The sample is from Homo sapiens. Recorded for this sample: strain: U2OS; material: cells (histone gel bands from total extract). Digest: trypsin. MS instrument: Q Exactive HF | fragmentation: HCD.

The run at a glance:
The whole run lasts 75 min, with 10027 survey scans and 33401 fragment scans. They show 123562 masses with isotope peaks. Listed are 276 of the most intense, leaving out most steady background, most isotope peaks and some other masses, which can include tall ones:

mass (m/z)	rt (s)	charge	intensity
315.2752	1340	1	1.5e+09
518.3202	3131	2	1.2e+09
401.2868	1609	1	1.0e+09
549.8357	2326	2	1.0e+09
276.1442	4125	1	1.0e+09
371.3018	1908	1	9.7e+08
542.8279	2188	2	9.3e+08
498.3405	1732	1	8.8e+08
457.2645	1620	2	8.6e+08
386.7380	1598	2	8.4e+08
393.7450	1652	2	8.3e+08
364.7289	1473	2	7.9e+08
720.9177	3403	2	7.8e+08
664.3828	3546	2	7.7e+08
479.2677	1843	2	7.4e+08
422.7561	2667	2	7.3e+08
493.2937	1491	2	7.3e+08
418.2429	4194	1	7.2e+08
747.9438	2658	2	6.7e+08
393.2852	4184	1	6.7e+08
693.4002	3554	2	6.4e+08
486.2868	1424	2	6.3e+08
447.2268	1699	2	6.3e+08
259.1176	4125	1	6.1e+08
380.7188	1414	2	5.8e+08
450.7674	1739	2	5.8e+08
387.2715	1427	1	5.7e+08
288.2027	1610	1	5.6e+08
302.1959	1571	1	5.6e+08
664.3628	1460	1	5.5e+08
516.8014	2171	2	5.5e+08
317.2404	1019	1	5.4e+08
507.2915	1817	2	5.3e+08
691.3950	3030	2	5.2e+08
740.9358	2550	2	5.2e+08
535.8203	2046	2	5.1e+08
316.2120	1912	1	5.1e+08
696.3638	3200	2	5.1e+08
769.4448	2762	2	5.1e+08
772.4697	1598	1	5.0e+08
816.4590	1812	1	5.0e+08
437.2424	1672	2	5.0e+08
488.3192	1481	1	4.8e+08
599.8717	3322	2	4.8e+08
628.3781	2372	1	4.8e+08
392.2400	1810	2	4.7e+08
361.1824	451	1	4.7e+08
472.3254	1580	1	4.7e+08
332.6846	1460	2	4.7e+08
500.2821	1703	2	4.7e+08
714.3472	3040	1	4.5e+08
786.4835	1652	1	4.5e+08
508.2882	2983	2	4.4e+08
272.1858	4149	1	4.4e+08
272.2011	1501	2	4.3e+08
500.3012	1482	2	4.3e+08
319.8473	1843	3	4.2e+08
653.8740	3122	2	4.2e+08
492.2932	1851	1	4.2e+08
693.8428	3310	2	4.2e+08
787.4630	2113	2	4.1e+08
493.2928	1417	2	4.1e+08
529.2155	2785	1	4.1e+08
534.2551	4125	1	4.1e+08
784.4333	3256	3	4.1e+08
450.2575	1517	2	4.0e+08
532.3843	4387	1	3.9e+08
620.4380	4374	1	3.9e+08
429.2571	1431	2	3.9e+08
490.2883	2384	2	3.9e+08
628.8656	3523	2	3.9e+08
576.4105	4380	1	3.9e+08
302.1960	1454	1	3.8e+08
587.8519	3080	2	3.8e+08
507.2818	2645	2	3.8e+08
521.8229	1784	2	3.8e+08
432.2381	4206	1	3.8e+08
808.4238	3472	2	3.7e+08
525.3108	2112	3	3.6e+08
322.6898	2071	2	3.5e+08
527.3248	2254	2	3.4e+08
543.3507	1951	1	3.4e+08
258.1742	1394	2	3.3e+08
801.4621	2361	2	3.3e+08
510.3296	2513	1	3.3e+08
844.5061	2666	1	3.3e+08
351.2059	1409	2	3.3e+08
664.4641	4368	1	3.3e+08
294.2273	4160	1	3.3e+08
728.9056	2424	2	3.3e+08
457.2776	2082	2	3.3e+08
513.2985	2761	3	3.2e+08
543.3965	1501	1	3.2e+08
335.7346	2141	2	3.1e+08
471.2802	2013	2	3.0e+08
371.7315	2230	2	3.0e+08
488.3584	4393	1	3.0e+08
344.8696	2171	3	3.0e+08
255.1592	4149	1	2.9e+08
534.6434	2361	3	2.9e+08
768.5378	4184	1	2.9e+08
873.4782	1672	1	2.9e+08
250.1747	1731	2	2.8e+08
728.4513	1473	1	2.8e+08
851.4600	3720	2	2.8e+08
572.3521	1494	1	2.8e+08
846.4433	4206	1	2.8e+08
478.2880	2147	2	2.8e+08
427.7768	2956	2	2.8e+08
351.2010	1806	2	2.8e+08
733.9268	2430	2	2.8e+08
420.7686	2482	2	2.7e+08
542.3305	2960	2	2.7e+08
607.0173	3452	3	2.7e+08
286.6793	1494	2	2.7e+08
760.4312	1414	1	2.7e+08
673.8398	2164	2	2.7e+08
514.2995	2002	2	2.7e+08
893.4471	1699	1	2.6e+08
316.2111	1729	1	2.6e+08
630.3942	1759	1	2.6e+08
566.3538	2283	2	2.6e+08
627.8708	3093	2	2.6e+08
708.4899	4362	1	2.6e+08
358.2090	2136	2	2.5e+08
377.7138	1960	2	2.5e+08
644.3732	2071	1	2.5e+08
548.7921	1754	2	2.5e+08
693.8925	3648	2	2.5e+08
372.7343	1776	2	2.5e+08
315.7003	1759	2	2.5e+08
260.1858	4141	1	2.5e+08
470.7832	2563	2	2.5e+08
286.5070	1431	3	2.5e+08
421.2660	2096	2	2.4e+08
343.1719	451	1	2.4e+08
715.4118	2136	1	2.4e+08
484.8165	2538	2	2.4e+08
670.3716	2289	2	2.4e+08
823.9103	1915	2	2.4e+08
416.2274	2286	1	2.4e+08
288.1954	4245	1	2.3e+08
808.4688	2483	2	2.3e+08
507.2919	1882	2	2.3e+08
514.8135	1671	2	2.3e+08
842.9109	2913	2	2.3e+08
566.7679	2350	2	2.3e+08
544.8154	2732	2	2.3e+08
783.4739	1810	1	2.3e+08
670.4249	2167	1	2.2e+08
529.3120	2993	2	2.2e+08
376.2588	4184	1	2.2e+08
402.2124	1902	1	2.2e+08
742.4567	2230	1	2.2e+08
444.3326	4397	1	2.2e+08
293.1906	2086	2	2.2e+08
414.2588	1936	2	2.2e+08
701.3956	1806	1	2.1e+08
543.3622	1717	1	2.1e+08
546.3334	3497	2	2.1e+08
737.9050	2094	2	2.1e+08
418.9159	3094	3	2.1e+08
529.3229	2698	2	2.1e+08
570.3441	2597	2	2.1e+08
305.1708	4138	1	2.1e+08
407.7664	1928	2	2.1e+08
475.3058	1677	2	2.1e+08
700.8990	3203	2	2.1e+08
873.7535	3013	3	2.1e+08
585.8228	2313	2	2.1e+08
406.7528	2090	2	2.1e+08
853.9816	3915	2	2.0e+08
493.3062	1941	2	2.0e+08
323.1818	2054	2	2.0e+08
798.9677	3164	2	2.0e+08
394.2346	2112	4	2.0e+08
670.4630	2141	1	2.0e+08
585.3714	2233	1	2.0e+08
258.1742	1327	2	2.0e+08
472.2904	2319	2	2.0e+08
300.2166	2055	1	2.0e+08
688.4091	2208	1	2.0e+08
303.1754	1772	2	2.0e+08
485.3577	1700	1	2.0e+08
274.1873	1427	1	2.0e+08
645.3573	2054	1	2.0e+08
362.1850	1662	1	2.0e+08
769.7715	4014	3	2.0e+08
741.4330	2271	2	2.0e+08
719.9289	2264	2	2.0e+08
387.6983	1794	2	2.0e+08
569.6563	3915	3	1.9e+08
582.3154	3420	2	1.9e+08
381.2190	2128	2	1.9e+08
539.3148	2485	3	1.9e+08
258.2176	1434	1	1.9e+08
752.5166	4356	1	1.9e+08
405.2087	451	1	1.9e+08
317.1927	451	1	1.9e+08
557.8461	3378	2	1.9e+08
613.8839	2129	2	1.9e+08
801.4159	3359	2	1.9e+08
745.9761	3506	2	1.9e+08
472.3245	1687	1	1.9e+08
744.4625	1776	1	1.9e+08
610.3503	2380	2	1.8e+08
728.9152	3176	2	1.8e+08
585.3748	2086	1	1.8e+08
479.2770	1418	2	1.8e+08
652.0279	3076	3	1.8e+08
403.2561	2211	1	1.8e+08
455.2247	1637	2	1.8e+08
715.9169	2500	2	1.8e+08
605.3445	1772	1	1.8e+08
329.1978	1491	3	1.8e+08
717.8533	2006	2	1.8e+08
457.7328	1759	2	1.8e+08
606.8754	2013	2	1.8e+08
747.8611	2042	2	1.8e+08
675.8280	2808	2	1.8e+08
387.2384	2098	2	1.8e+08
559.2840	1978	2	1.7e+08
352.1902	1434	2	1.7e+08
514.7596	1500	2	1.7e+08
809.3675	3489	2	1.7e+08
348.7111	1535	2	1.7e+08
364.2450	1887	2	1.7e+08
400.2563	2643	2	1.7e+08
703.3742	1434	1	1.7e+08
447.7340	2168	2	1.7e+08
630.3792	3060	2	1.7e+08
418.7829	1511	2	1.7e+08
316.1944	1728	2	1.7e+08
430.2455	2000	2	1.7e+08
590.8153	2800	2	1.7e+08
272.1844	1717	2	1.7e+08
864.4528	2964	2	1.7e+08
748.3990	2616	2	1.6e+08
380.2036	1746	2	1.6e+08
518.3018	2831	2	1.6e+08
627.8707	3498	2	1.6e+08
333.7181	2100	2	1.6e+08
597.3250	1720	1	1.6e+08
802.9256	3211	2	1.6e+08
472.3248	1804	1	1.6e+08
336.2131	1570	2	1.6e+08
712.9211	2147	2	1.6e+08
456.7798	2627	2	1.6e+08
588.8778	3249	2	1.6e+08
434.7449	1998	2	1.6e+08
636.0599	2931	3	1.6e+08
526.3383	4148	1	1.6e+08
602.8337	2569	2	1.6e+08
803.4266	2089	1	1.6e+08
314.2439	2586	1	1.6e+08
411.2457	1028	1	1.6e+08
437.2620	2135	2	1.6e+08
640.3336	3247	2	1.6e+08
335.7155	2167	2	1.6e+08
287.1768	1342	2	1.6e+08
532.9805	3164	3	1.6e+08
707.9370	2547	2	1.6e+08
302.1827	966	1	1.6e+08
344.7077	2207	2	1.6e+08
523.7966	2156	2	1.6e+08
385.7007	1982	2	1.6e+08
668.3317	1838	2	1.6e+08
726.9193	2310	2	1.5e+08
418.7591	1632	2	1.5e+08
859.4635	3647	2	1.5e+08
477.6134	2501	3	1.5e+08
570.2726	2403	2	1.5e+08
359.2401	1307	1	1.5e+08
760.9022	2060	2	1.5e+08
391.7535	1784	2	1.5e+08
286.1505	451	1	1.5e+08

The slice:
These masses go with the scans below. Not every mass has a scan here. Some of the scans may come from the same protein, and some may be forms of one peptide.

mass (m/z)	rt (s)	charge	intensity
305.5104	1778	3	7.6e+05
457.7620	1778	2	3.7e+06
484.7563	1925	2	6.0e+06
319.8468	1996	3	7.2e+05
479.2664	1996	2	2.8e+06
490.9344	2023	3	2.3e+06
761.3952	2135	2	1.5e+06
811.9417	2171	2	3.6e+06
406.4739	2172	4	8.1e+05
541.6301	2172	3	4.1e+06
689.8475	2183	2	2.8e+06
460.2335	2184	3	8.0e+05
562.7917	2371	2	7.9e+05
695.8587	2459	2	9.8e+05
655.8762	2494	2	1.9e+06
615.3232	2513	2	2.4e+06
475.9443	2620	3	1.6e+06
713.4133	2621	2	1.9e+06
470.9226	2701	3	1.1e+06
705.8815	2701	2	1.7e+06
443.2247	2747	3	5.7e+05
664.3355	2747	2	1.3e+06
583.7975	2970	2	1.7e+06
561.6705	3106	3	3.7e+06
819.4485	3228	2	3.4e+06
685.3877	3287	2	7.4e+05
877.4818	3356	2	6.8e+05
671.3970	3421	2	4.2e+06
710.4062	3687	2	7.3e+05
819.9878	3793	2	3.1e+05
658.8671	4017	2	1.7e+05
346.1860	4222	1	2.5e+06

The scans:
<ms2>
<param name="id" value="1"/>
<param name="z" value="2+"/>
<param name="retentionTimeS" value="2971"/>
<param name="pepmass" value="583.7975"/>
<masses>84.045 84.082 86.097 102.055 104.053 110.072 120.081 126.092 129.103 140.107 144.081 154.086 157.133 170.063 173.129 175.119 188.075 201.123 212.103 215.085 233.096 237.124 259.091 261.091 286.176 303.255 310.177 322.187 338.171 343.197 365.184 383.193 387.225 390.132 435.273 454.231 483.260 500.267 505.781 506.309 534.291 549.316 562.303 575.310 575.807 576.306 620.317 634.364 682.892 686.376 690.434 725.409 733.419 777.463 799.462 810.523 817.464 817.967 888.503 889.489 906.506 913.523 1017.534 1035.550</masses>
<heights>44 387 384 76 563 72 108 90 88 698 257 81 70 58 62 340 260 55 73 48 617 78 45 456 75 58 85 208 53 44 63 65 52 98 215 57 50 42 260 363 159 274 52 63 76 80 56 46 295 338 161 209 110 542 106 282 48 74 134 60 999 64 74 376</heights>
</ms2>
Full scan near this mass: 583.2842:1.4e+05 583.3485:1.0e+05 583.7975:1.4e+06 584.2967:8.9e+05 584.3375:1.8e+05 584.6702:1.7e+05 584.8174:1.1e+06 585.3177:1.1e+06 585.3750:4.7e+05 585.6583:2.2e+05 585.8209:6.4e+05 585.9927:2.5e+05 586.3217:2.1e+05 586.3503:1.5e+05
Plausible peptides:
1) MEESK[Propionyl]ALFR - 90%
Protein: Guanine nucleotide-binding protein subunit alpha-11 (GNA11, P29992) (or a close relative)
Marked peaks:
84.045	imm E-H2O
86.097	imm L/I
102.055	imm E
104.053	imm M
120.081	imm F
175.119	y(1)
233.096	a(2)
259.091	internal EE
261.091	b(2)
322.187	y(2)
343.197	internal SK[Propionyl]A
390.132	b(3)
435.273	y(3)
506.309	y(4)
690.434	y(5)
777.463	y(6)
888.503	y(7)-H2O
906.506	y(7)
1017.534	y(8)-H2O
1035.550	y(8)

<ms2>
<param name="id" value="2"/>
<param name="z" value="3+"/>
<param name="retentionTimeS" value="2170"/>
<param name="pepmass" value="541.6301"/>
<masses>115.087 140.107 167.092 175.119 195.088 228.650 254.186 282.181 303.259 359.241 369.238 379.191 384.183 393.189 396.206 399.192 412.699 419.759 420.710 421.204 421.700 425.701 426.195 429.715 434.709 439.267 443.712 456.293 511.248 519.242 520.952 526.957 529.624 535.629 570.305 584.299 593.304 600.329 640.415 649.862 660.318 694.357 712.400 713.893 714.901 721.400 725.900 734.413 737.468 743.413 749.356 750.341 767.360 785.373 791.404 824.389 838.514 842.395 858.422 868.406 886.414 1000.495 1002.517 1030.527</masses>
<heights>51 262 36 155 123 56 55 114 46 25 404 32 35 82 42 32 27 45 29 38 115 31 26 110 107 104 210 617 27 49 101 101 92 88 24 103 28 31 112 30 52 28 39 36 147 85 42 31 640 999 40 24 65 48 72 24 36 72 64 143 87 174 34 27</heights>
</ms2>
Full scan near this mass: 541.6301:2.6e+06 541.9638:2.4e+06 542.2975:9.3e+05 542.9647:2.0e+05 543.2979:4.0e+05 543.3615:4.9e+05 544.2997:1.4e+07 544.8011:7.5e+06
Plausible peptides:
1) HGFREGTTPK[Propionyl]PK[Propionyl]R - 90%
Protein: Large ribosomal subunit protein eL37 (RPL37, P61927)
Marked peaks:
167.092	a(2)
175.119	y(1)
195.088	b(2)
228.650	y(3)++
254.186	internal PK[Propionyl]-CO
282.181	internal PK[Propionyl]
359.241	y(2)
369.238	y(5)++
384.183	b(7)-H2O++
393.189	b(7)++
419.759	y(6)++
434.709	b(8)-H2O++
439.267	y(3)-NH3
443.712	b(8)++
456.293	y(3)
535.629	parent-H2O+++
584.299	b(10)++
640.415	y(4)
714.901	y(11)++
734.413	y(12)-H2O++
737.468	y(5)
743.413	y(12)++
767.360	b(7)-H2O
785.373	b(7)
838.514	y(6)
858.422	a(8)
868.406	b(8)-H2O
886.414	b(8)

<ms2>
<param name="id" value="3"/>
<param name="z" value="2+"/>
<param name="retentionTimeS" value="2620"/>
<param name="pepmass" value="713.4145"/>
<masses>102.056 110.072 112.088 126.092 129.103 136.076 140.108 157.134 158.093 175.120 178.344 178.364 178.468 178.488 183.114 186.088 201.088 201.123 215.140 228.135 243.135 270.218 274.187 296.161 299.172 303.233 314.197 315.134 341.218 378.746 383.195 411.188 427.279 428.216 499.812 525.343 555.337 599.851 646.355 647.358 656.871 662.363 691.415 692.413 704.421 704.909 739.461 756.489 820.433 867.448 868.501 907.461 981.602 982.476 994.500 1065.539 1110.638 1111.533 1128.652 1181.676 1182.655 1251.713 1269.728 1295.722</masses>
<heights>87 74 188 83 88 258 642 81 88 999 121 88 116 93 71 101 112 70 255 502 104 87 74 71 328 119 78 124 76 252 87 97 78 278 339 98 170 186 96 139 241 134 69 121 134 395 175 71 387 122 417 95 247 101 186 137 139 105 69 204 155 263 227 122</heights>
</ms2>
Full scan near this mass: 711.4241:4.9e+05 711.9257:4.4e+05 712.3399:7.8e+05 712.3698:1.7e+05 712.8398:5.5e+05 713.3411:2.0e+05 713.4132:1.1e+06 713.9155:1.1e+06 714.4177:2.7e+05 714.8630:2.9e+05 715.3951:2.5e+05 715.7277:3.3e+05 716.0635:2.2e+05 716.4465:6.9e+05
Plausible peptides:
1) INAEIEK[Propionyl]QLRR - 90%
Protein: Guanine nucleotide-binding protein subunit alpha-11 (GNA11, P29992)
Marked peaks:
102.056	imm E
112.088	imm R-NH3
158.093	y(1)-NH3
175.120	y(1)
186.088	internal NA
201.088	internal AE
215.140	internal EI-CO
228.135	b(2)
243.135	internal EI
299.172	b(3)
314.197	y(2)-NH3
315.134	internal NAE
378.746	y(5)++
411.188	b(4)-NH3
427.279	y(3)-NH3
428.216	b(4)
499.812	y(7)++
555.337	y(4)-NH3
599.851	y(9)++
656.871	y(10)++
739.461	y(5)-NH3
756.489	y(5)
868.501	y(6)-NH3
1110.638	y(8)-NH3
1181.676	y(9)-NH3
1251.713	b(10)
1295.722	y(10)-NH3

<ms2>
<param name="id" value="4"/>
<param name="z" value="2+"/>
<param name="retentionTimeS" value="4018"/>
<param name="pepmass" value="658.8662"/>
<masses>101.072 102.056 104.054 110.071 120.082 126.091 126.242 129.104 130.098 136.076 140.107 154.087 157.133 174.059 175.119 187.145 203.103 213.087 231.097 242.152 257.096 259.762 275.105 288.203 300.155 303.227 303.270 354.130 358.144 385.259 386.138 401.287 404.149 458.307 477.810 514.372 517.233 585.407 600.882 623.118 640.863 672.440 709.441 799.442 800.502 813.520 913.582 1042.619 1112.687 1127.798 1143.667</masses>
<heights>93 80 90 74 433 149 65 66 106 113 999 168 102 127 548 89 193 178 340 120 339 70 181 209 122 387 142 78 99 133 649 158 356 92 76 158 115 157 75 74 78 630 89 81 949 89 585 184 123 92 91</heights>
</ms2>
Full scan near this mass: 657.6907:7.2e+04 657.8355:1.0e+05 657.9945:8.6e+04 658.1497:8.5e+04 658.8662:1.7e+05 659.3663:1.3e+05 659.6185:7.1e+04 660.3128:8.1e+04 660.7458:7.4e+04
Plausible peptides:
1) [Acetyl]-MTELQSALLLR - 99%
Protein: Ubiquitin-conjugating enzyme E2 G1 (UBE2G1, P62253)
Marked peaks:
101.072	imm Q
102.056	imm E
104.054	imm M
174.059	b(1)
175.119	y(1)
203.103	internal TE-CO
213.087	internal TE-H2O
231.097	internal TE
242.152	internal LQ
257.096	b(2)-H2O
275.105	b(2)
288.203	y(2)
386.138	b(3)-H2O
401.287	y(3)
404.149	b(3)
514.372	y(4)
517.233	b(4)
585.407	y(5)
672.440	y(6)
800.502	y(7)
913.582	y(8)
1042.619	y(9)
1143.667	y(10)

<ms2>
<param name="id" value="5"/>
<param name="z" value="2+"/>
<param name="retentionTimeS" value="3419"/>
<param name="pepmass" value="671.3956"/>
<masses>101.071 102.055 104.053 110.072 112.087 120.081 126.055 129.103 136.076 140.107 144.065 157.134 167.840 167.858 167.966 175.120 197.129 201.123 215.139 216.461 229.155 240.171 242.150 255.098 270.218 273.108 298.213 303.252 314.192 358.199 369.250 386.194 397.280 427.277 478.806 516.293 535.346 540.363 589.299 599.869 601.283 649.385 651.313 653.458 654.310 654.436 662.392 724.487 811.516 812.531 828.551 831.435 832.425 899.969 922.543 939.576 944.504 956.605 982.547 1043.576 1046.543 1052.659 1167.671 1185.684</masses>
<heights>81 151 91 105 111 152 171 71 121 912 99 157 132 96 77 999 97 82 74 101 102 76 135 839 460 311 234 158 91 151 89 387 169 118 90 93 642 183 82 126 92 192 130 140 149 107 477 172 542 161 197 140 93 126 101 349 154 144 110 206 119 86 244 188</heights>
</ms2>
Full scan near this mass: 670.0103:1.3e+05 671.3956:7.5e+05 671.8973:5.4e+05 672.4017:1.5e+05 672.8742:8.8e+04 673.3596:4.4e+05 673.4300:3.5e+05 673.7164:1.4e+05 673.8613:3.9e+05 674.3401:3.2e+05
Plausible peptides:
1) [Acetyl]-TELQSALLLRR - 99%
Protein: Ubiquitin-conjugating enzyme E2 G1 (UBE2G1, P62253)
Marked peaks:
101.071	imm Q
102.055	imm E
112.087	imm R-NH3
144.065	b(1)
175.120	y(1)
242.150	internal LQ
255.098	b(2)-H2O
273.108	b(2)
298.213	internal ALL
314.192	y(2)-NH3
358.199	a(3)
386.194	b(3)
427.277	y(3)-NH3
478.806	y(8)++
535.346	y(9)++
540.363	y(4)-NH3
599.869	y(10)++
601.283	b(5)
653.458	y(5)-NH3
654.310	b(6)-H2O
662.392	parent-H2O++
724.487	y(6)-NH3
811.516	y(7)-NH3
828.551	y(7)
939.576	y(8)-NH3
956.605	y(8)
1052.659	y(9)-NH3
1167.671	b(10)

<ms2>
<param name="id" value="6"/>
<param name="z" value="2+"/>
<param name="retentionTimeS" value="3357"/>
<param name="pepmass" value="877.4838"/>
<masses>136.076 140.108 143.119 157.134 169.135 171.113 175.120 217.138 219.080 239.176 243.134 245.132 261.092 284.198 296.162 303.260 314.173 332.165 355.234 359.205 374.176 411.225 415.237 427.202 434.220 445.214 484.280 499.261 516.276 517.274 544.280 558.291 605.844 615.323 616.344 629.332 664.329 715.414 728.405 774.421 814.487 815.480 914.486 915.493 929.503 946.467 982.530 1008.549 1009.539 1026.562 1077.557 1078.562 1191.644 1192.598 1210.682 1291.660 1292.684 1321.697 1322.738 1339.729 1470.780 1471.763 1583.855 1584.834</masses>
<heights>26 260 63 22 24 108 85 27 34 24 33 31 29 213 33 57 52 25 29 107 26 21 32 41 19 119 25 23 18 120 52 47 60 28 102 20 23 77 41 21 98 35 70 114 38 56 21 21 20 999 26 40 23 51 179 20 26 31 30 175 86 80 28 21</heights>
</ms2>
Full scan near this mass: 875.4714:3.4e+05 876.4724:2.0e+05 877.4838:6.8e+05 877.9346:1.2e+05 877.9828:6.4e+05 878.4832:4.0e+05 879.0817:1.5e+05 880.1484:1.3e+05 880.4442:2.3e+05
Plausible peptides:
1) AVLMEK[Propionyl]PDVVVGTPSR - 90%
Protein: Probable ATP-dependent RNA helicase DDX56 (DDX56, Q9NY93)
Marked peaks:
143.119	a(2)
171.113	b(2)
175.120	y(1)
217.138	internal LM-CO
245.132	internal LM
261.092	internal ME
284.198	b(3)
296.162	internal EK[Propionyl]-H2O
314.173	internal EK[Propionyl]
355.234	internal VVVG
359.205	y(3)
374.176	internal LME
411.225	internal EK[Propionyl]P
415.237	b(4)
427.202	internal MEK[Propionyl]-H2O
445.214	internal MEK[Propionyl]
499.261	y(5)-H2O
517.274	y(5)
544.280	b(5)
605.844	y(11)++
616.344	y(6)
715.414	y(7)
728.405	b(6)
814.487	y(8)
929.503	y(9)
1008.549	y(10)-H2O
1009.539	y(10)-NH3
1026.562	y(10)
1210.682	y(11)
1339.729	y(12)
1470.780	y(13)
1583.855	y(14)

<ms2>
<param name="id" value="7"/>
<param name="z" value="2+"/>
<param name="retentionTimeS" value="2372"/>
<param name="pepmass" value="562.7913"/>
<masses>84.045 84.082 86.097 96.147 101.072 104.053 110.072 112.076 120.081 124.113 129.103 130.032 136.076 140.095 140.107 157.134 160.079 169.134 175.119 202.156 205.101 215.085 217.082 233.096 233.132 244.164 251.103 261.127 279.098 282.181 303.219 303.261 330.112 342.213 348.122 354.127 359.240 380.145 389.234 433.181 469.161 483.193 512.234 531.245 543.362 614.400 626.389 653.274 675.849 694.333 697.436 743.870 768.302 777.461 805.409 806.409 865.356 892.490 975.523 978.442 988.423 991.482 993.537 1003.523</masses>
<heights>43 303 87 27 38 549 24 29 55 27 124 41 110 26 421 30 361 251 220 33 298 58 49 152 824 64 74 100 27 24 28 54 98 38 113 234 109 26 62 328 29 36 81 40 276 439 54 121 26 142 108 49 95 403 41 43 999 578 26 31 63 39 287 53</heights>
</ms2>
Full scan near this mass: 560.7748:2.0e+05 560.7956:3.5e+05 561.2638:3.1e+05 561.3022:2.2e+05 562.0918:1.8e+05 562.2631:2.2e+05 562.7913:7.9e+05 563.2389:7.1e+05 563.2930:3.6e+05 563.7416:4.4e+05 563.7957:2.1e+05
Plausible peptides:
1) MTDYAK[Propionyl]K[Propionyl]R - 90%
Protein: 26S proteasome non-ATPase regulatory subunit 8 (PSMD8, P48556)
Marked peaks:
104.053	imm M
136.076	imm Y
175.119	y(1)
205.101	a(2)
215.085	b(2)-H2O
233.096	b(2)
330.112	b(3)-H2O
342.213	y(2)-NH3
348.122	b(3)
359.240	y(2)
380.145	internal TDY
389.234	y(5)++
543.362	y(3)
614.400	y(4)
777.461	y(5)
892.490	y(6)
975.523	y(7)-H2O
993.537	y(7)

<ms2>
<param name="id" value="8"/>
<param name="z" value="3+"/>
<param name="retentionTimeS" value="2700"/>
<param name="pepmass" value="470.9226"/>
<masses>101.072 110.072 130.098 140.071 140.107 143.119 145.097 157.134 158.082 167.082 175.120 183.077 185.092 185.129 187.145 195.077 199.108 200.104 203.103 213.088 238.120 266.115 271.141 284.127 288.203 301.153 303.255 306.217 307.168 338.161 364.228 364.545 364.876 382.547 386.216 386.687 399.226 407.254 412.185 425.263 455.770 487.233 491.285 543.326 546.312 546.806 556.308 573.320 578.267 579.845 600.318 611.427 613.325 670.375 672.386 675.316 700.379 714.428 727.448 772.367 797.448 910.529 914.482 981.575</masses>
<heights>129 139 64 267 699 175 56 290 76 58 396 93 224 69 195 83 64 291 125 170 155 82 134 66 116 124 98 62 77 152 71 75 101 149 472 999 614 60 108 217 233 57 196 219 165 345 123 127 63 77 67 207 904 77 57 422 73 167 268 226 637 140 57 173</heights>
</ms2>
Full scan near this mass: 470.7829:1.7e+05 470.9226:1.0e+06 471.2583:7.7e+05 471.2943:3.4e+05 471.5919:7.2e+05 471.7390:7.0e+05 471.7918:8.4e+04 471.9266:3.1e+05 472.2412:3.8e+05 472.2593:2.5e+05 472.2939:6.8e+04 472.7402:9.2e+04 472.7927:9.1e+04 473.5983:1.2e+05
Plausible peptides:
1) ETAQAIK[Propionyl]GMHIR - 90%
Protein: Large ribosomal subunit protein uL22 (RPL17, P18621)
Marked peaks:
101.072	imm Q
110.072	imm H
175.120	y(1)
203.103	a(2)
213.088	b(2)-H2O
271.141	internal AQA
284.127	b(3)-H2O
288.203	y(2)
301.153	internal TAQ
307.168	y(5)++
399.226	y(6)++
407.254	y(3)-H2O
412.185	b(4)-H2O
425.263	y(3)
455.770	y(7)++
491.285	y(8)++
546.806	y(9)-NH3++
556.308	y(4)
613.325	y(5)
797.448	y(6)
910.529	y(7)
981.575	y(8)

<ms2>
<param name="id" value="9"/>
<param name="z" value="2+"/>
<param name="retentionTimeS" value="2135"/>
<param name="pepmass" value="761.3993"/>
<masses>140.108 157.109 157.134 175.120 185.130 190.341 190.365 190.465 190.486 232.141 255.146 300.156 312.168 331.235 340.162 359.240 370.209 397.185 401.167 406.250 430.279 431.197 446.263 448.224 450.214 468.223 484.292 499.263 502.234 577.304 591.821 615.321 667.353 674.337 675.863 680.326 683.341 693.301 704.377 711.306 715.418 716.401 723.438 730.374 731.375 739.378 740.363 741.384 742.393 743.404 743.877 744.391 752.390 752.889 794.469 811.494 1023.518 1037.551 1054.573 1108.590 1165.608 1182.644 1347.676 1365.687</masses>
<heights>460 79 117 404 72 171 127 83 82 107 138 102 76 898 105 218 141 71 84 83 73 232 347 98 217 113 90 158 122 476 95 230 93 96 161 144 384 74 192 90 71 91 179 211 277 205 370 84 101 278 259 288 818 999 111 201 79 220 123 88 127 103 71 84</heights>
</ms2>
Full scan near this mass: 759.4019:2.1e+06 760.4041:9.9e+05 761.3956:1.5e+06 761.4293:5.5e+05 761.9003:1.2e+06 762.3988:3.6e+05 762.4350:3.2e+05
Plausible peptides:
1) GGGPAGAGGEAPAALRGR - 90%
Protein: Exosome complex component MTR3 (EXOSC6, Q5RKV6)
Marked peaks:
157.109	y(1)-H2O
175.120	y(1)
232.141	y(2)
312.168	a(5)
340.162	b(5)
397.185	b(6)
450.214	b(7)-H2O
468.223	b(7)
484.292	y(4)-NH3
591.821	y(13)++
667.353	y(15)-NH3++
674.337	b(17)++
675.863	y(15)++
693.301	b(10)-H2O
704.377	y(16)++
711.306	b(10)
723.438	y(7)-NH3
752.390	parent-H2O++
752.889	parent-NH3++
794.469	y(8)-NH3
811.494	y(8)
1037.551	y(11)-NH3
1054.573	y(11)
1108.590	y(12)-NH3
1165.608	y(13)-NH3
1182.644	y(13)
1347.676	b(17)

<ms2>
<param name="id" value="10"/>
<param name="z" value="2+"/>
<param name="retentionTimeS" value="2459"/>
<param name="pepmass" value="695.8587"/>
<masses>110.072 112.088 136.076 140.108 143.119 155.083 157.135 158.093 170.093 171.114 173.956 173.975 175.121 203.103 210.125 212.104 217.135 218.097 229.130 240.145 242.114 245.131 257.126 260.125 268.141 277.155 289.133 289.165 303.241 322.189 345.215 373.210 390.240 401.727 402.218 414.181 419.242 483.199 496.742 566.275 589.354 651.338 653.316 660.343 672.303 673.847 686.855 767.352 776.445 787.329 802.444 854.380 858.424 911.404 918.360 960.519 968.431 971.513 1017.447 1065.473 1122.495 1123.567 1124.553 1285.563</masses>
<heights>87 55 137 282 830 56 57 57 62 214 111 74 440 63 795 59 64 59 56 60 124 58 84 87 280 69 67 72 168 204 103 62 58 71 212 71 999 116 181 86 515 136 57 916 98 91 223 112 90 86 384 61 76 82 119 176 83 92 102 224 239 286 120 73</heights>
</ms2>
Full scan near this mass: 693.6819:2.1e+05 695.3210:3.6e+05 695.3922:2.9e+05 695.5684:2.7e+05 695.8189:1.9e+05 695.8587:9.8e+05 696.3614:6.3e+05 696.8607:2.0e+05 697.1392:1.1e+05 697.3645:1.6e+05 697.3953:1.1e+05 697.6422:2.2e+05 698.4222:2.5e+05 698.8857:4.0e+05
Plausible peptides:
1) [Gln->pyro-Glu]-QRYSAPATLSSRA - 99%
Protein: PDZ and LIM domain protein 2 (PDLIM2, Q96JY6)
Marked peaks:
112.088	imm R-NH3
136.076	imm Y
229.130	y(2)-NH3
240.145	a(2)
268.141	b(2)
401.727	y(8)++
402.218	y(4)-H2O
414.181	b(3)-NH3
651.338	b(12)++
686.855	parent-H2O++
802.444	y(8)
858.424	b(8)
960.519	y(10)
971.513	b(9)
1123.567	y(11)

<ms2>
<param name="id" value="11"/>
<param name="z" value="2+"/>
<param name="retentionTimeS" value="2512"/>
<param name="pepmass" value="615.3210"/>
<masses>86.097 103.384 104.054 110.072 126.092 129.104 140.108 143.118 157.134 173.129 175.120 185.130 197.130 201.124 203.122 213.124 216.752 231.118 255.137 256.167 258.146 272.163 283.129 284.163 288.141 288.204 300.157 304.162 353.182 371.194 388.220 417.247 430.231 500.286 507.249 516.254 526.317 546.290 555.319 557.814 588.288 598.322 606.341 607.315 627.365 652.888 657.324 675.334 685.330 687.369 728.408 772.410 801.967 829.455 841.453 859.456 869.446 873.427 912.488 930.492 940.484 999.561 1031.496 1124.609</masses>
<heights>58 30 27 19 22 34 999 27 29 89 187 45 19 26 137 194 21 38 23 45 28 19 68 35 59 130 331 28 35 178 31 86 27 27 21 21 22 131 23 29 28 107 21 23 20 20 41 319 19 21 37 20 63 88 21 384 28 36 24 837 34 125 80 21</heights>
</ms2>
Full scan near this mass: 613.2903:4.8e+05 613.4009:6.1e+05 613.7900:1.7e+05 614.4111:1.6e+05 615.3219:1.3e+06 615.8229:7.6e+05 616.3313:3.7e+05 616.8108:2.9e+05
Plausible peptides:
1) DK[Propionyl]AK[Propionyl]EEELR - 90%
Protein: KH domain-containing, RNA-binding, signal transduction-associated protein 1 (KHDRBS1, Q07666) (or a close relative)
Marked peaks:
86.097	imm L/I
175.120	y(1)
256.167	internal K[Propionyl]A
272.163	a(2)
283.129	b(2)-NH3
288.204	y(2)
300.157	b(2)
353.182	b(3)-H2O
371.194	b(3)
417.247	y(3)
430.231	y(6)++
546.290	y(4)
555.319	b(4)
557.814	y(8)++
657.324	y(5)-H2O
675.334	y(5)
841.453	y(6)-H2O
859.456	y(6)
912.488	y(7)-H2O
930.492	y(7)

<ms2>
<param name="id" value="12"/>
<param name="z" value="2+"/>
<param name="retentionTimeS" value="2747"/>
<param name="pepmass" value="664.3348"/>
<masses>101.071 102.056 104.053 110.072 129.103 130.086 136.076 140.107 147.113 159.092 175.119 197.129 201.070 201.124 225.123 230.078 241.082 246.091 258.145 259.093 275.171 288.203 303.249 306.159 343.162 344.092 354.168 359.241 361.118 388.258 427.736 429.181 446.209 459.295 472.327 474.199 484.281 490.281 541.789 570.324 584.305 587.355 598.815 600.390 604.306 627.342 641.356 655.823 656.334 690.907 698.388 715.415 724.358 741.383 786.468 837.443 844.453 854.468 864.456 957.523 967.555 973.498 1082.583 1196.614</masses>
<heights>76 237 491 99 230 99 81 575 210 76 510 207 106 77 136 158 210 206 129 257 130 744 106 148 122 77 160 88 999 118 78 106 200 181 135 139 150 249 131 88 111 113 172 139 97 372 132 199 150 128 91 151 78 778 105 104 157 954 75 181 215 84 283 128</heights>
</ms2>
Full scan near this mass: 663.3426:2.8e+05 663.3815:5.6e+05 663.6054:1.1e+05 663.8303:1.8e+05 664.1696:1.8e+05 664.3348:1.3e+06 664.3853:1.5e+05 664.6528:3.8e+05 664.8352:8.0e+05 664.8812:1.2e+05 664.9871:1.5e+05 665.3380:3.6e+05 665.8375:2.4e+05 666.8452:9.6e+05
Plausible peptides:
1) MNDILNHK[Propionyl]MR - 90%
Protein: Bleomycin hydrolase (BLMH, Q13867)
Marked peaks:
104.053	imm M
110.072	imm H
175.119	y(1)
230.078	internal ND
246.091	b(2)
306.159	y(2)
343.162	internal NDI
344.092	b(3)-NH3
361.118	b(3)
427.736	y(6)++
446.209	a(4)
474.199	b(4)
484.281	y(7)++
490.281	y(3)
541.789	y(8)++
598.815	y(9)++
627.342	y(4)
655.823	parent-NH3++
724.358	y(5)-NH3
741.383	y(5)
837.443	y(6)-NH3
854.468	y(6)
967.555	y(7)
1082.583	y(8)
1196.614	y(9)

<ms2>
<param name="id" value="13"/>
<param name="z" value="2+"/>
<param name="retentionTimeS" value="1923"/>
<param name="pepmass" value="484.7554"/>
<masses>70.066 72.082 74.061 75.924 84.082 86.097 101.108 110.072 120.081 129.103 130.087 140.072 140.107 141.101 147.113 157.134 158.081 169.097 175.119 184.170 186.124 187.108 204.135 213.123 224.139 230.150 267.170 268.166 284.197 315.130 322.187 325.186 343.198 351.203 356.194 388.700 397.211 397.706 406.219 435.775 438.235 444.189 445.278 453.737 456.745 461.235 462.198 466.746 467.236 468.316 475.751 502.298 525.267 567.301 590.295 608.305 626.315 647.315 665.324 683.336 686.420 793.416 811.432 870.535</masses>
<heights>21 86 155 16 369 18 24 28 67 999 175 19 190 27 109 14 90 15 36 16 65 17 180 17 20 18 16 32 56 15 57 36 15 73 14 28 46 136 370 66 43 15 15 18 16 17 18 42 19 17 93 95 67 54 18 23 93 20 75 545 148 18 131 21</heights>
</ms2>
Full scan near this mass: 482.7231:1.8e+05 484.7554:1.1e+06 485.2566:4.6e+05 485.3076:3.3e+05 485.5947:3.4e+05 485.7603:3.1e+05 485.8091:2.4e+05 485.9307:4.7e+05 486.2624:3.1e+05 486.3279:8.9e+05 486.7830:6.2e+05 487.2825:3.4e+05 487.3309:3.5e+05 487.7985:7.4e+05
Plausible peptides: unidentified

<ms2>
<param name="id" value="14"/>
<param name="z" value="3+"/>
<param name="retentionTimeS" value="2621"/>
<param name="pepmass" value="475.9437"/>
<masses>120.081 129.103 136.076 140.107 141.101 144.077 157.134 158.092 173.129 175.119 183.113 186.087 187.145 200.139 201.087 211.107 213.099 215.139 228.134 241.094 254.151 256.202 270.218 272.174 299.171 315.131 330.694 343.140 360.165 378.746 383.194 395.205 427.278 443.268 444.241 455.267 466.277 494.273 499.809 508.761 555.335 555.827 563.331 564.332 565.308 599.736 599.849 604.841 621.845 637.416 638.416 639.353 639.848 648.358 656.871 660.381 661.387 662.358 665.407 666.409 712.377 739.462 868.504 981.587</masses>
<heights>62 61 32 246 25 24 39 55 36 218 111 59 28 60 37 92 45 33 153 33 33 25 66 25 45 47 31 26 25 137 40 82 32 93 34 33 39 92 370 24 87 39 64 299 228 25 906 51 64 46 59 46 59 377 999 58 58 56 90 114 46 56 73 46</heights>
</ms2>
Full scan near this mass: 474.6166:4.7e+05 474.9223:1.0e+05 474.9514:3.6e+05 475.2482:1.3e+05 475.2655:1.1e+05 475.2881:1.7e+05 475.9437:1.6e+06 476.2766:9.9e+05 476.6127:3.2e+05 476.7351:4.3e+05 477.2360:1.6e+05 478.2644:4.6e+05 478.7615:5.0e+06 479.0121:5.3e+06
The same neutral mass as scan 3, in a different charge state and at about the same time. Recurring here: scan 3's b(2), b(3), y(1), y(5)++, y(7)++, y(9)++ and y(10)++.
Plausible peptides:
1) INAEIEK[Propionyl]QLRR - 90%
Protein: Guanine nucleotide-binding protein subunit alpha-11 (GNA11, P29992)
Marked peaks:
158.092	y(1)-NH3
175.119	y(1)
186.087	internal NA
200.139	a(2)
201.087	internal AE
211.107	b(2)-NH3
228.134	b(2)
299.171	b(3)
315.131	internal NAE
378.746	y(5)++
427.278	y(3)-NH3
443.268	y(6)++
499.809	y(7)++
555.335	y(4)-NH3
564.332	y(8)++
599.849	y(9)++
648.358	y(10)-NH3++
656.871	y(10)++
739.462	y(5)-NH3
868.504	y(6)-NH3
981.587	y(7)-NH3

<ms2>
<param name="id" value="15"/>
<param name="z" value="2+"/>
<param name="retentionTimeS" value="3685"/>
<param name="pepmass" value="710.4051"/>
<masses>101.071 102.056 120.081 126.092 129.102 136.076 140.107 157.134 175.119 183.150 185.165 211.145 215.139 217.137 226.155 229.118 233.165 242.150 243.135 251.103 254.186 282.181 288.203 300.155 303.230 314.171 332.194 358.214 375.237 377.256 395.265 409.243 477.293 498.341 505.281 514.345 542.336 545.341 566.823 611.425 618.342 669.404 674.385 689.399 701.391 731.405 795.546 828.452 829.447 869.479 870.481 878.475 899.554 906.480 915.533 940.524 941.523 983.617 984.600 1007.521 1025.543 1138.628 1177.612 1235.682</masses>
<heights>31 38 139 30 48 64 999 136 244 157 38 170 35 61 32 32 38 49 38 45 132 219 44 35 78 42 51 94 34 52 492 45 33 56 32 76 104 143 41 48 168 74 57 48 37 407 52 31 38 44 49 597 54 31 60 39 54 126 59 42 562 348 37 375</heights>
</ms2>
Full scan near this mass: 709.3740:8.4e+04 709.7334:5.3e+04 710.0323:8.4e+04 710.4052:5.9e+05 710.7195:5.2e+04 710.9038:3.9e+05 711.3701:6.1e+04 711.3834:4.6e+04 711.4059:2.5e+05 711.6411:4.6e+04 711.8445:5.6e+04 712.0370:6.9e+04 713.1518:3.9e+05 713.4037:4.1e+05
Plausible peptides:
1) K[Propionyl]PLFFGEGTVLR - 90%
Protein: Cytosolic purine 5'-nucleotidase (NT5C2, P49902)
Marked peaks:
102.056	imm E
120.081	imm F
157.134	a(1)
175.119	y(1)
183.150	internal PL-CO
211.145	internal PL
254.186	a(2)
282.181	b(2)
288.203	y(2)
358.214	internal PLF
377.256	b(3)-H2O
395.265	b(3)
505.281	internal PLFF
542.336	b(4)
545.341	y(5)
618.342	y(11)++
674.385	y(6)
689.399	b(5)
731.405	y(7)
878.475	y(8)
1025.543	y(9)
1138.628	y(10)
1235.682	y(11)

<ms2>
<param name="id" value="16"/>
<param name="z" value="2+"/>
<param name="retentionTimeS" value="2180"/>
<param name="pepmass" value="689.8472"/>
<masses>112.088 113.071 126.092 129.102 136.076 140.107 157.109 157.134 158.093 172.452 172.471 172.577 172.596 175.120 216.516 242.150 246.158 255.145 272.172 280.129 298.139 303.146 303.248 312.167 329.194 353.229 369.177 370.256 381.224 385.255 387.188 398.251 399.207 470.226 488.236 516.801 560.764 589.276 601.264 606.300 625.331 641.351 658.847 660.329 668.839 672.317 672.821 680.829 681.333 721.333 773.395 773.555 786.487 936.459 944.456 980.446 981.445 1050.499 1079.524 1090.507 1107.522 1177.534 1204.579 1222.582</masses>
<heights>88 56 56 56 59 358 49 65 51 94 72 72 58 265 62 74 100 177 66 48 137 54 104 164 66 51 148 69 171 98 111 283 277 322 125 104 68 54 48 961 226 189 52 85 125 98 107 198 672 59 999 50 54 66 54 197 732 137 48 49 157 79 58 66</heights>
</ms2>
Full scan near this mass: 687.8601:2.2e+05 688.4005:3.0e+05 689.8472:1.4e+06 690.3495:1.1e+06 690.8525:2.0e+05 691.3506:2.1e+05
Plausible peptides:
1) K[Propionyl]GRPYDYNGPR - 85%
Protein: Protein disulfide-isomerase A4 (PDIA4, P13667)
Marked peaks:
112.088	imm R-NH3
136.076	imm Y
157.109	y(1)-H2O
157.134	a(1)
158.093	y(1)-NH3
175.120	y(1)
242.150	b(2)
255.145	y(2)-NH3
272.172	y(2)
312.167	y(3)-NH3
329.194	y(3)
370.256	a(3)
381.224	b(3)-NH3
398.251	b(3)
560.764	y(9)-NH3++
589.276	y(5)-NH3
606.300	y(5)
681.333	parent-NH3++
721.333	y(6)
773.395	b(6)
936.459	b(7)
981.445	y(8)
1050.499	b(8)
1079.524	a(9)
1090.507	b(9)-NH3
1107.522	b(9)
1177.534	y(10)-NH3
1204.579	b(10)

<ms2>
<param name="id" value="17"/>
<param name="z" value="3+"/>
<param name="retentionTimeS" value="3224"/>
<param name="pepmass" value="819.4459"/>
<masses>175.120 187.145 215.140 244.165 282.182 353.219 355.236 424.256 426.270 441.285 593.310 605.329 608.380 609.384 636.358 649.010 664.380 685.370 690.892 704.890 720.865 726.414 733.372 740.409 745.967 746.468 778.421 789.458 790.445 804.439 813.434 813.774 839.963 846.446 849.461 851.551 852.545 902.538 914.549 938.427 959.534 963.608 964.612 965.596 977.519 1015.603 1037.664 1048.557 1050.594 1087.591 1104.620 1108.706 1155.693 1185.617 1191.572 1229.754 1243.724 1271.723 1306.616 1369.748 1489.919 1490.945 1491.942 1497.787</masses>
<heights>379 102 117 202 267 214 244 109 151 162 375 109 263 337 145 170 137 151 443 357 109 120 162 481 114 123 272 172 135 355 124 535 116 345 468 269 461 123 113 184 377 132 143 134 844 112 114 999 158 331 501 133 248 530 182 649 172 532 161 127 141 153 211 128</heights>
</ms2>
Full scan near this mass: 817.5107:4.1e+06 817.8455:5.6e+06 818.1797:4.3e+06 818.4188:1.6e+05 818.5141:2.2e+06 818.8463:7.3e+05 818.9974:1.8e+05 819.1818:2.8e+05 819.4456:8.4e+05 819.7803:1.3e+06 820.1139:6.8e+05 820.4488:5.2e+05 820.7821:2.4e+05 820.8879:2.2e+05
Plausible peptides:
1) YRELGNIIQK[Propionyl]HAQANGFSVVR - 90%
Protein: Methionine aminopeptidase 1 (METAP1, P53582)
Marked peaks:
175.120	y(1)
355.236	internal IIQ
426.270	internal IQK[Propionyl]
593.310	y(11)++
636.358	b(10)++
664.380	y(6)
685.370	y(12)++
704.890	b(11)++
733.372	b(6)
740.409	b(12)++
778.421	y(7)
804.439	b(13)++
813.434	parent-H2O+++
813.774	parent-NH3+++
839.963	b(14)++
846.446	b(7)
849.461	y(8)
959.534	b(8)
977.519	y(9)
1048.557	y(10)
1087.591	b(9)
1185.617	y(11)
1243.724	a(10)
1271.723	b(10)
1369.748	y(12)
1497.787	y(13)

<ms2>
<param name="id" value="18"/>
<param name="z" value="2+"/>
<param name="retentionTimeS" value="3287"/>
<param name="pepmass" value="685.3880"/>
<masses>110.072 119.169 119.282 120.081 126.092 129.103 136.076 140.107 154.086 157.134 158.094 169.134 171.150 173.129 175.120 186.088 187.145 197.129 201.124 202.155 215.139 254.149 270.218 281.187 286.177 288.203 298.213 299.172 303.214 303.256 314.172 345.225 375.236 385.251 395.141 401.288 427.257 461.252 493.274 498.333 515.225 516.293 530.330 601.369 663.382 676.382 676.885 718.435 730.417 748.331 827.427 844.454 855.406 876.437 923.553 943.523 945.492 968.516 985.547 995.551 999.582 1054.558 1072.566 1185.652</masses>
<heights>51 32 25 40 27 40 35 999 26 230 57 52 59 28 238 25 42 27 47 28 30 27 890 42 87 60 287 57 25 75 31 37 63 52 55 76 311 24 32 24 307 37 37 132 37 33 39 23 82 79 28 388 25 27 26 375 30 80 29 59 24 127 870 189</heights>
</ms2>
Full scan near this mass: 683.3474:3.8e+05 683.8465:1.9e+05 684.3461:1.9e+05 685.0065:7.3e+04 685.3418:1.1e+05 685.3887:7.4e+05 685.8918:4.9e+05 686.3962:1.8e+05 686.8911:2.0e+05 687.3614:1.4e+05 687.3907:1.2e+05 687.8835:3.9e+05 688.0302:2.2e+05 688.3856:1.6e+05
Plausible peptides:
1) K[Propionyl]LEVNEAELLR - 90%
Protein: Caveolae-associated protein 1 (CAVIN1, Q6NZI2)
Marked peaks:
157.134	a(1)
158.094	y(1)-NH3
175.120	y(1)
270.218	a(2)
281.187	b(2)-NH3
288.203	y(2)
298.213	b(2)
314.172	internal AEL
401.288	y(3)
427.257	b(3)
530.330	y(4)
601.369	y(5)
676.382	parent-H2O++
676.885	parent-H2O++ 13C
730.417	y(6)
827.427	y(7)-NH3
844.454	y(7)
943.523	y(8)
1054.558	y(9)-H2O
1072.566	y(9)
1185.652	y(10)

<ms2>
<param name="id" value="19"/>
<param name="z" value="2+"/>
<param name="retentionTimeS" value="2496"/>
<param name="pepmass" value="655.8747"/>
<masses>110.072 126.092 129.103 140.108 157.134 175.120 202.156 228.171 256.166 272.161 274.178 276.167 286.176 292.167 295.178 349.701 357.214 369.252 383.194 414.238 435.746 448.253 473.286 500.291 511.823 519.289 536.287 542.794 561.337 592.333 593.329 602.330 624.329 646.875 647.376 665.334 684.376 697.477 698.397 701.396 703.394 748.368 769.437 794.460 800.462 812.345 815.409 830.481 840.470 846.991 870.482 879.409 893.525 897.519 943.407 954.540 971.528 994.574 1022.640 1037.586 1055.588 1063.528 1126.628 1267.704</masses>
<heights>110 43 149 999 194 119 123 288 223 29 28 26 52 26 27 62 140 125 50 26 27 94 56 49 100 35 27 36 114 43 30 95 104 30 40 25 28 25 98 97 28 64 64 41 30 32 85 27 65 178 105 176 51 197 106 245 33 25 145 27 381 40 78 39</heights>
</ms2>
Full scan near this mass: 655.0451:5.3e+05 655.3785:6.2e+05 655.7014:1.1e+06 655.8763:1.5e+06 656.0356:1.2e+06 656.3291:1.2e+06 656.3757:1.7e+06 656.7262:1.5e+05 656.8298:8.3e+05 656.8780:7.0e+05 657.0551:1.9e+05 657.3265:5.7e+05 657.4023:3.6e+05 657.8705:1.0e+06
Plausible peptides:
1) K[Propionyl]ATGPVVEQAVR - 90%
Protein: Probable ATP-dependent RNA helicase DDX56 (DDX56, Q9NY93)
Marked peaks:
157.134	a(1)
175.120	y(1)
228.171	a(2)
256.166	b(2)
357.214	b(3)
414.238	b(4)
473.286	y(4)
519.289	b(10)++
593.329	b(6)-NH3
602.330	y(5)
646.875	parent-H2O++
647.376	parent-H2O++ 13C
684.376	y(6)-NH3
701.396	y(6)
800.462	y(7)
897.519	y(8)
954.540	y(9)
1037.586	y(10)-H2O
1055.588	y(10)
1126.628	y(11)

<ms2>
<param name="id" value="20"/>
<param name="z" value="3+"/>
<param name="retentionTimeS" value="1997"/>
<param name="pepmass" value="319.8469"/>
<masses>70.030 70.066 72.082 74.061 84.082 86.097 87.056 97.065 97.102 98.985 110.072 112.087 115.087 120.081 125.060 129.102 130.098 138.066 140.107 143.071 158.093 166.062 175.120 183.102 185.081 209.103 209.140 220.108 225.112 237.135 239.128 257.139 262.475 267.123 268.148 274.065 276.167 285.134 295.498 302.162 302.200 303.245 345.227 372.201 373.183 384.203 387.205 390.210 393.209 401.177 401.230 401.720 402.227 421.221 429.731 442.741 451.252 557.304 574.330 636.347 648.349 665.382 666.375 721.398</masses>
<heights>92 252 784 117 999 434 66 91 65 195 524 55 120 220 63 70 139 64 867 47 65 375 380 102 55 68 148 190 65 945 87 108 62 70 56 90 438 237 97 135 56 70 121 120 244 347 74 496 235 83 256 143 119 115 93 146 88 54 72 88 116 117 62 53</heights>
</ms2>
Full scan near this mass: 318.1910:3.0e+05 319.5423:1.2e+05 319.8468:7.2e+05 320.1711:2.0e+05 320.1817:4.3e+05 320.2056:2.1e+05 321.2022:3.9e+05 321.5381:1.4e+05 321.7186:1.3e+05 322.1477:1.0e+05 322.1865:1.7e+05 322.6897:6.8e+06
Plausible peptides:
1) VHFK[Propionyl]NTR - 90%
Protein: Large ribosomal subunit protein uL22 (RPL17, P18621)
Marked peaks:
72.082	imm V
74.061	imm T
87.056	imm N
110.072	imm H
112.087	imm R-NH3
120.081	imm F
158.093	y(1)-NH3
175.120	y(1)
209.140	a(2)
237.135	b(2)
257.139	internal HF-CO
276.167	y(2)
285.134	internal HF
372.201	y(3)-H2O
373.183	y(3)-NH3
384.203	b(3)
390.210	y(3)
421.221	y(6)-NH3++
429.731	y(6)++
557.304	y(4)-NH3
574.330	y(4)
721.398	y(5)

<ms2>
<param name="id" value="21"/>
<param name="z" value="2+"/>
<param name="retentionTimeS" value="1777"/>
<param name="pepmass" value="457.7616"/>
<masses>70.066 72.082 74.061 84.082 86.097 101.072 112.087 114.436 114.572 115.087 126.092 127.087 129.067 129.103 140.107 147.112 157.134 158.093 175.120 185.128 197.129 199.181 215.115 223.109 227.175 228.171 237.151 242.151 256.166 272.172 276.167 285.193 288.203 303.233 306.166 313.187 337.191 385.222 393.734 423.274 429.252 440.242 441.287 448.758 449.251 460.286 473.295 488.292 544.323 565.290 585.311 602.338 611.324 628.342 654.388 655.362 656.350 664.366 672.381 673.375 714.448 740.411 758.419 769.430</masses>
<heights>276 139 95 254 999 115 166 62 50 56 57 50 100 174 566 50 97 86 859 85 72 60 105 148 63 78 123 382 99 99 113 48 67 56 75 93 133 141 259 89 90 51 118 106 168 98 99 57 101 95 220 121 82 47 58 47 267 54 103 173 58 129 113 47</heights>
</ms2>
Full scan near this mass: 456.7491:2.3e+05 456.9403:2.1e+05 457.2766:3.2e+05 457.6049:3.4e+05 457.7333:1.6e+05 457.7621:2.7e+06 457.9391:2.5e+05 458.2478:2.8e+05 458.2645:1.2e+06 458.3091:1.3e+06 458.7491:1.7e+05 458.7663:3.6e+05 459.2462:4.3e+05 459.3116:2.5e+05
Plausible peptides:
1) GALAEAARR - 99%
Protein: Proline-rich AKT1 substrate 1 (AKT1S1, Q96B36)
Marked peaks:
86.097	imm L/I
101.072	a(2)
112.087	imm R-NH3
129.067	b(2)
157.134	internal AL-CO
158.093	y(1)-NH3
175.120	y(1)
185.128	internal AL
237.151	y(4)++
242.151	b(3)
256.166	internal ALA
285.193	a(4)
313.187	b(4)
337.191	y(6)++
385.222	y(7)-NH3++
393.734	y(7)++
429.252	y(8)++
448.758	parent-H2O++
449.251	parent-NH3++
473.295	y(4)
585.311	y(5)-NH3
602.338	y(5)
655.362	y(6)-H2O
656.350	y(6)-NH3
673.375	y(6)
740.411	b(8)
769.430	y(7)-NH3

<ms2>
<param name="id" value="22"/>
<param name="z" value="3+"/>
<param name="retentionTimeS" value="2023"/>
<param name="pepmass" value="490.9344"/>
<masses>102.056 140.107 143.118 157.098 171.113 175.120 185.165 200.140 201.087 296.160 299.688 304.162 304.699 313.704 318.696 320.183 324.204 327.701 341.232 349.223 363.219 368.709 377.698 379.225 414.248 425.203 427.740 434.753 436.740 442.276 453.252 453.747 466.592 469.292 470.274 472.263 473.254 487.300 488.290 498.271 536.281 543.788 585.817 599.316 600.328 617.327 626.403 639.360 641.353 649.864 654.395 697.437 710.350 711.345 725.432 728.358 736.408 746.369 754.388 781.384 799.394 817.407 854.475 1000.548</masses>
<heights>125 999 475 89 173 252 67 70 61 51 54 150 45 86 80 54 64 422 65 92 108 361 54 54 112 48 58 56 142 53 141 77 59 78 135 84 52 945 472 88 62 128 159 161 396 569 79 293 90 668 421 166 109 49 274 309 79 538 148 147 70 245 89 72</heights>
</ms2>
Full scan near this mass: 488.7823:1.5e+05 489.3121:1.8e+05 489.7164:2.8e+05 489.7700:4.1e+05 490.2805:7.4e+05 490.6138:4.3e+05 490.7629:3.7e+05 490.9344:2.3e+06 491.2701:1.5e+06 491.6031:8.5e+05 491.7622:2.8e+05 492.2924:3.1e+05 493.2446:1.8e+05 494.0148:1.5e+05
Plausible peptides:
1) QK[Propionyl]LIDAEEEK[Propionyl]R - 50%
Protein: Rab GTPase-activating protein 1 (RABGAP1, Q9Y3P9), if the peptide is right
Marked peaks:
102.056	imm E
157.098	b(2)++
175.120	y(1)
296.160	b(2)-NH3
318.696	b(5)-H2O++
327.701	b(5)++
341.232	y(2)-H2O
363.219	b(6)++
427.740	b(7)++
470.274	y(3)-H2O
488.290	y(3)
599.316	y(4)-H2O
617.327	y(4)
654.395	b(5)
697.437	a(6)
725.432	b(6)
728.358	y(5)-H2O
746.369	y(5)
799.394	y(6)-H2O
817.407	y(6)
854.475	b(7)

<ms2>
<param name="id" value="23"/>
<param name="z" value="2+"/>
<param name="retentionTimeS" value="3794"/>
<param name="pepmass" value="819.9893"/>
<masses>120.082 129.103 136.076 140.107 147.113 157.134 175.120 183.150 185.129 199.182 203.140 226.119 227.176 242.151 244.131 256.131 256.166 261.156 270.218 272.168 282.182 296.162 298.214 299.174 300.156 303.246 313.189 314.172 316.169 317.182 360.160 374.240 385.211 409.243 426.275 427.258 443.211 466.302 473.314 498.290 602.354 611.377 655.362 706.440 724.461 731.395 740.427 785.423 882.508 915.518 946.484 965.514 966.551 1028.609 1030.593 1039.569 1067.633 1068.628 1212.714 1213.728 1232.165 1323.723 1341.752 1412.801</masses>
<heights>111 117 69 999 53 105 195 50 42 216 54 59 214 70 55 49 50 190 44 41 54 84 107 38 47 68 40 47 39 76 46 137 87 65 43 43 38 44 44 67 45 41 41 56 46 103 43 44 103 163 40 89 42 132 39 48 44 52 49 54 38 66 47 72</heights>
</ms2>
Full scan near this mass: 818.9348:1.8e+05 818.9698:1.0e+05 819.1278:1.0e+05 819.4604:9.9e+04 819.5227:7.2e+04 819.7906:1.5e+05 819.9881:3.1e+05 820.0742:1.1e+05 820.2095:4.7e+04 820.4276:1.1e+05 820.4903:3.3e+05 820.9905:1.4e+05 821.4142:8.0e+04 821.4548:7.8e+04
Plausible peptides:
1) LLAEK[Propionyl]LK[Propionyl]EEVINK - 90%
Protein: Cilia- and flagella-associated protein 36 (CFAP36, Q96G28)
Marked peaks:
129.103	y(1)-H2O
147.113	y(1)
199.182	a(2)
227.176	b(2)
244.131	y(2)-NH3
261.156	y(2)
270.218	a(3)
296.162	internal LAE-H2O
298.214	b(3)
314.172	internal LAE
374.240	y(3)
385.211	internal AEK[Propionyl]
409.243	b(4)-H2O
427.258	b(4)
473.314	y(4)
498.290	internal LAEK[Propionyl]
602.354	y(5)
611.377	b(5)
724.461	b(6)
731.395	y(6)
915.518	y(7)
1028.609	y(8)
1212.714	y(9)
1341.752	y(10)
1412.801	y(11)

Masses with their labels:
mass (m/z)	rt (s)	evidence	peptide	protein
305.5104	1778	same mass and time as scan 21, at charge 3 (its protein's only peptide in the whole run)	GALAEAARR	AKT1S1 (rests on one peptide)
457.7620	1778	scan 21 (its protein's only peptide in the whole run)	GALAEAARR	AKT1S1 (rests on one peptide)
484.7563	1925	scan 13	unlabelled	-
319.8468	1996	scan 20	VHFK[Propionyl]NTR	RPL17
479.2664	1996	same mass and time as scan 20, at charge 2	VHFK[Propionyl]NTR	RPL17
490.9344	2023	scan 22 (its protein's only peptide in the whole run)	QK[Propionyl]LIDAEEEK[Propionyl]R (uncertain)	RABGAP1, if the peptide is right (rests on one peptide)
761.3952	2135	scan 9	GGGPAGAGGEAPAALRGR	EXOSC6
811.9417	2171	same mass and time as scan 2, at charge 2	HGFREGTTPK[Propionyl]PK[Propionyl]R	RPL37
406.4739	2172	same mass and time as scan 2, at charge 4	HGFREGTTPK[Propionyl]PK[Propionyl]R	RPL37
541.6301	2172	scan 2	HGFREGTTPK[Propionyl]PK[Propionyl]R	RPL37
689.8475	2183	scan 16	K[Propionyl]GRPYDYNGPR	PDIA4
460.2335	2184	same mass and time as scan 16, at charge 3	K[Propionyl]GRPYDYNGPR	PDIA4
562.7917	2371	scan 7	MTDYAK[Propionyl]K[Propionyl]R	PSMD8
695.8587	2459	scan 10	[Gln->pyro-Glu]-QRYSAPATLSSRA	PDLIM2
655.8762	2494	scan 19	K[Propionyl]ATGPVVEQAVR	DDX56
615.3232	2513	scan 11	DK[Propionyl]AK[Propionyl]EEELR	KHDRBS1 (or a close relative)
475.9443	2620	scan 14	INAEIEK[Propionyl]QLRR	GNA11
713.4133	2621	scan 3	INAEIEK[Propionyl]QLRR	GNA11
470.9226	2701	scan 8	ETAQAIK[Propionyl]GMHIR	RPL17
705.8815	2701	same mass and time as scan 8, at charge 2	ETAQAIK[Propionyl]GMHIR	RPL17
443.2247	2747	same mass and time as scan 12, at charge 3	MNDILNHK[Propionyl]MR	BLMH
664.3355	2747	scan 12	MNDILNHK[Propionyl]MR	BLMH
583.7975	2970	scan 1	MEESK[Propionyl]ALFR	GNA11 (or a close relative)
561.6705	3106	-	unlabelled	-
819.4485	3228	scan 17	YRELGNIIQK[Propionyl]HAQANGFSVVR	METAP1
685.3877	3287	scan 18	K[Propionyl]LEVNEAELLR	CAVIN1
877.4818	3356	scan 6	AVLMEK[Propionyl]PDVVVGTPSR	DDX56
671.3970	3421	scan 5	[Acetyl]-TELQSALLLRR	UBE2G1
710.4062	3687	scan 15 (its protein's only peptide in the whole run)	K[Propionyl]PLFFGEGTVLR	NT5C2 (rests on one peptide)
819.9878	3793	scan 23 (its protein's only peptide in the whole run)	LLAEK[Propionyl]LK[Propionyl]EEVINK	CFAP36 (rests on one peptide)
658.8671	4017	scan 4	[Acetyl]-MTELQSALLLR	UBE2G1
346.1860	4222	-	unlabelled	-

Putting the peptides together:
- Scans 1, 3 and 14: 2 peptides of Guanine nucleotide-binding protein subunit alpha-11 (GNA11, P29992). These scans cover residues 21-31 and 248-256 of its 359 residues. 1 of the peptides could also come from a close relative.
- Scans 4 and 5: 2 peptides of Ubiquitin-conjugating enzyme E2 G1 (UBE2G1, P62253). These scans cover residues 1-12 of its 170 residues.
- Scans 6 and 19: 2 peptides of Probable ATP-dependent RNA helicase DDX56 (DDX56, Q9NY93). These scans cover residues 73-84 and 129-144 of its 547 residues.
- Scans 8 and 20: 2 peptides of Large ribosomal subunit protein uL22 (RPL17, P18621). These scans cover residues 24-42 of its 184 residues.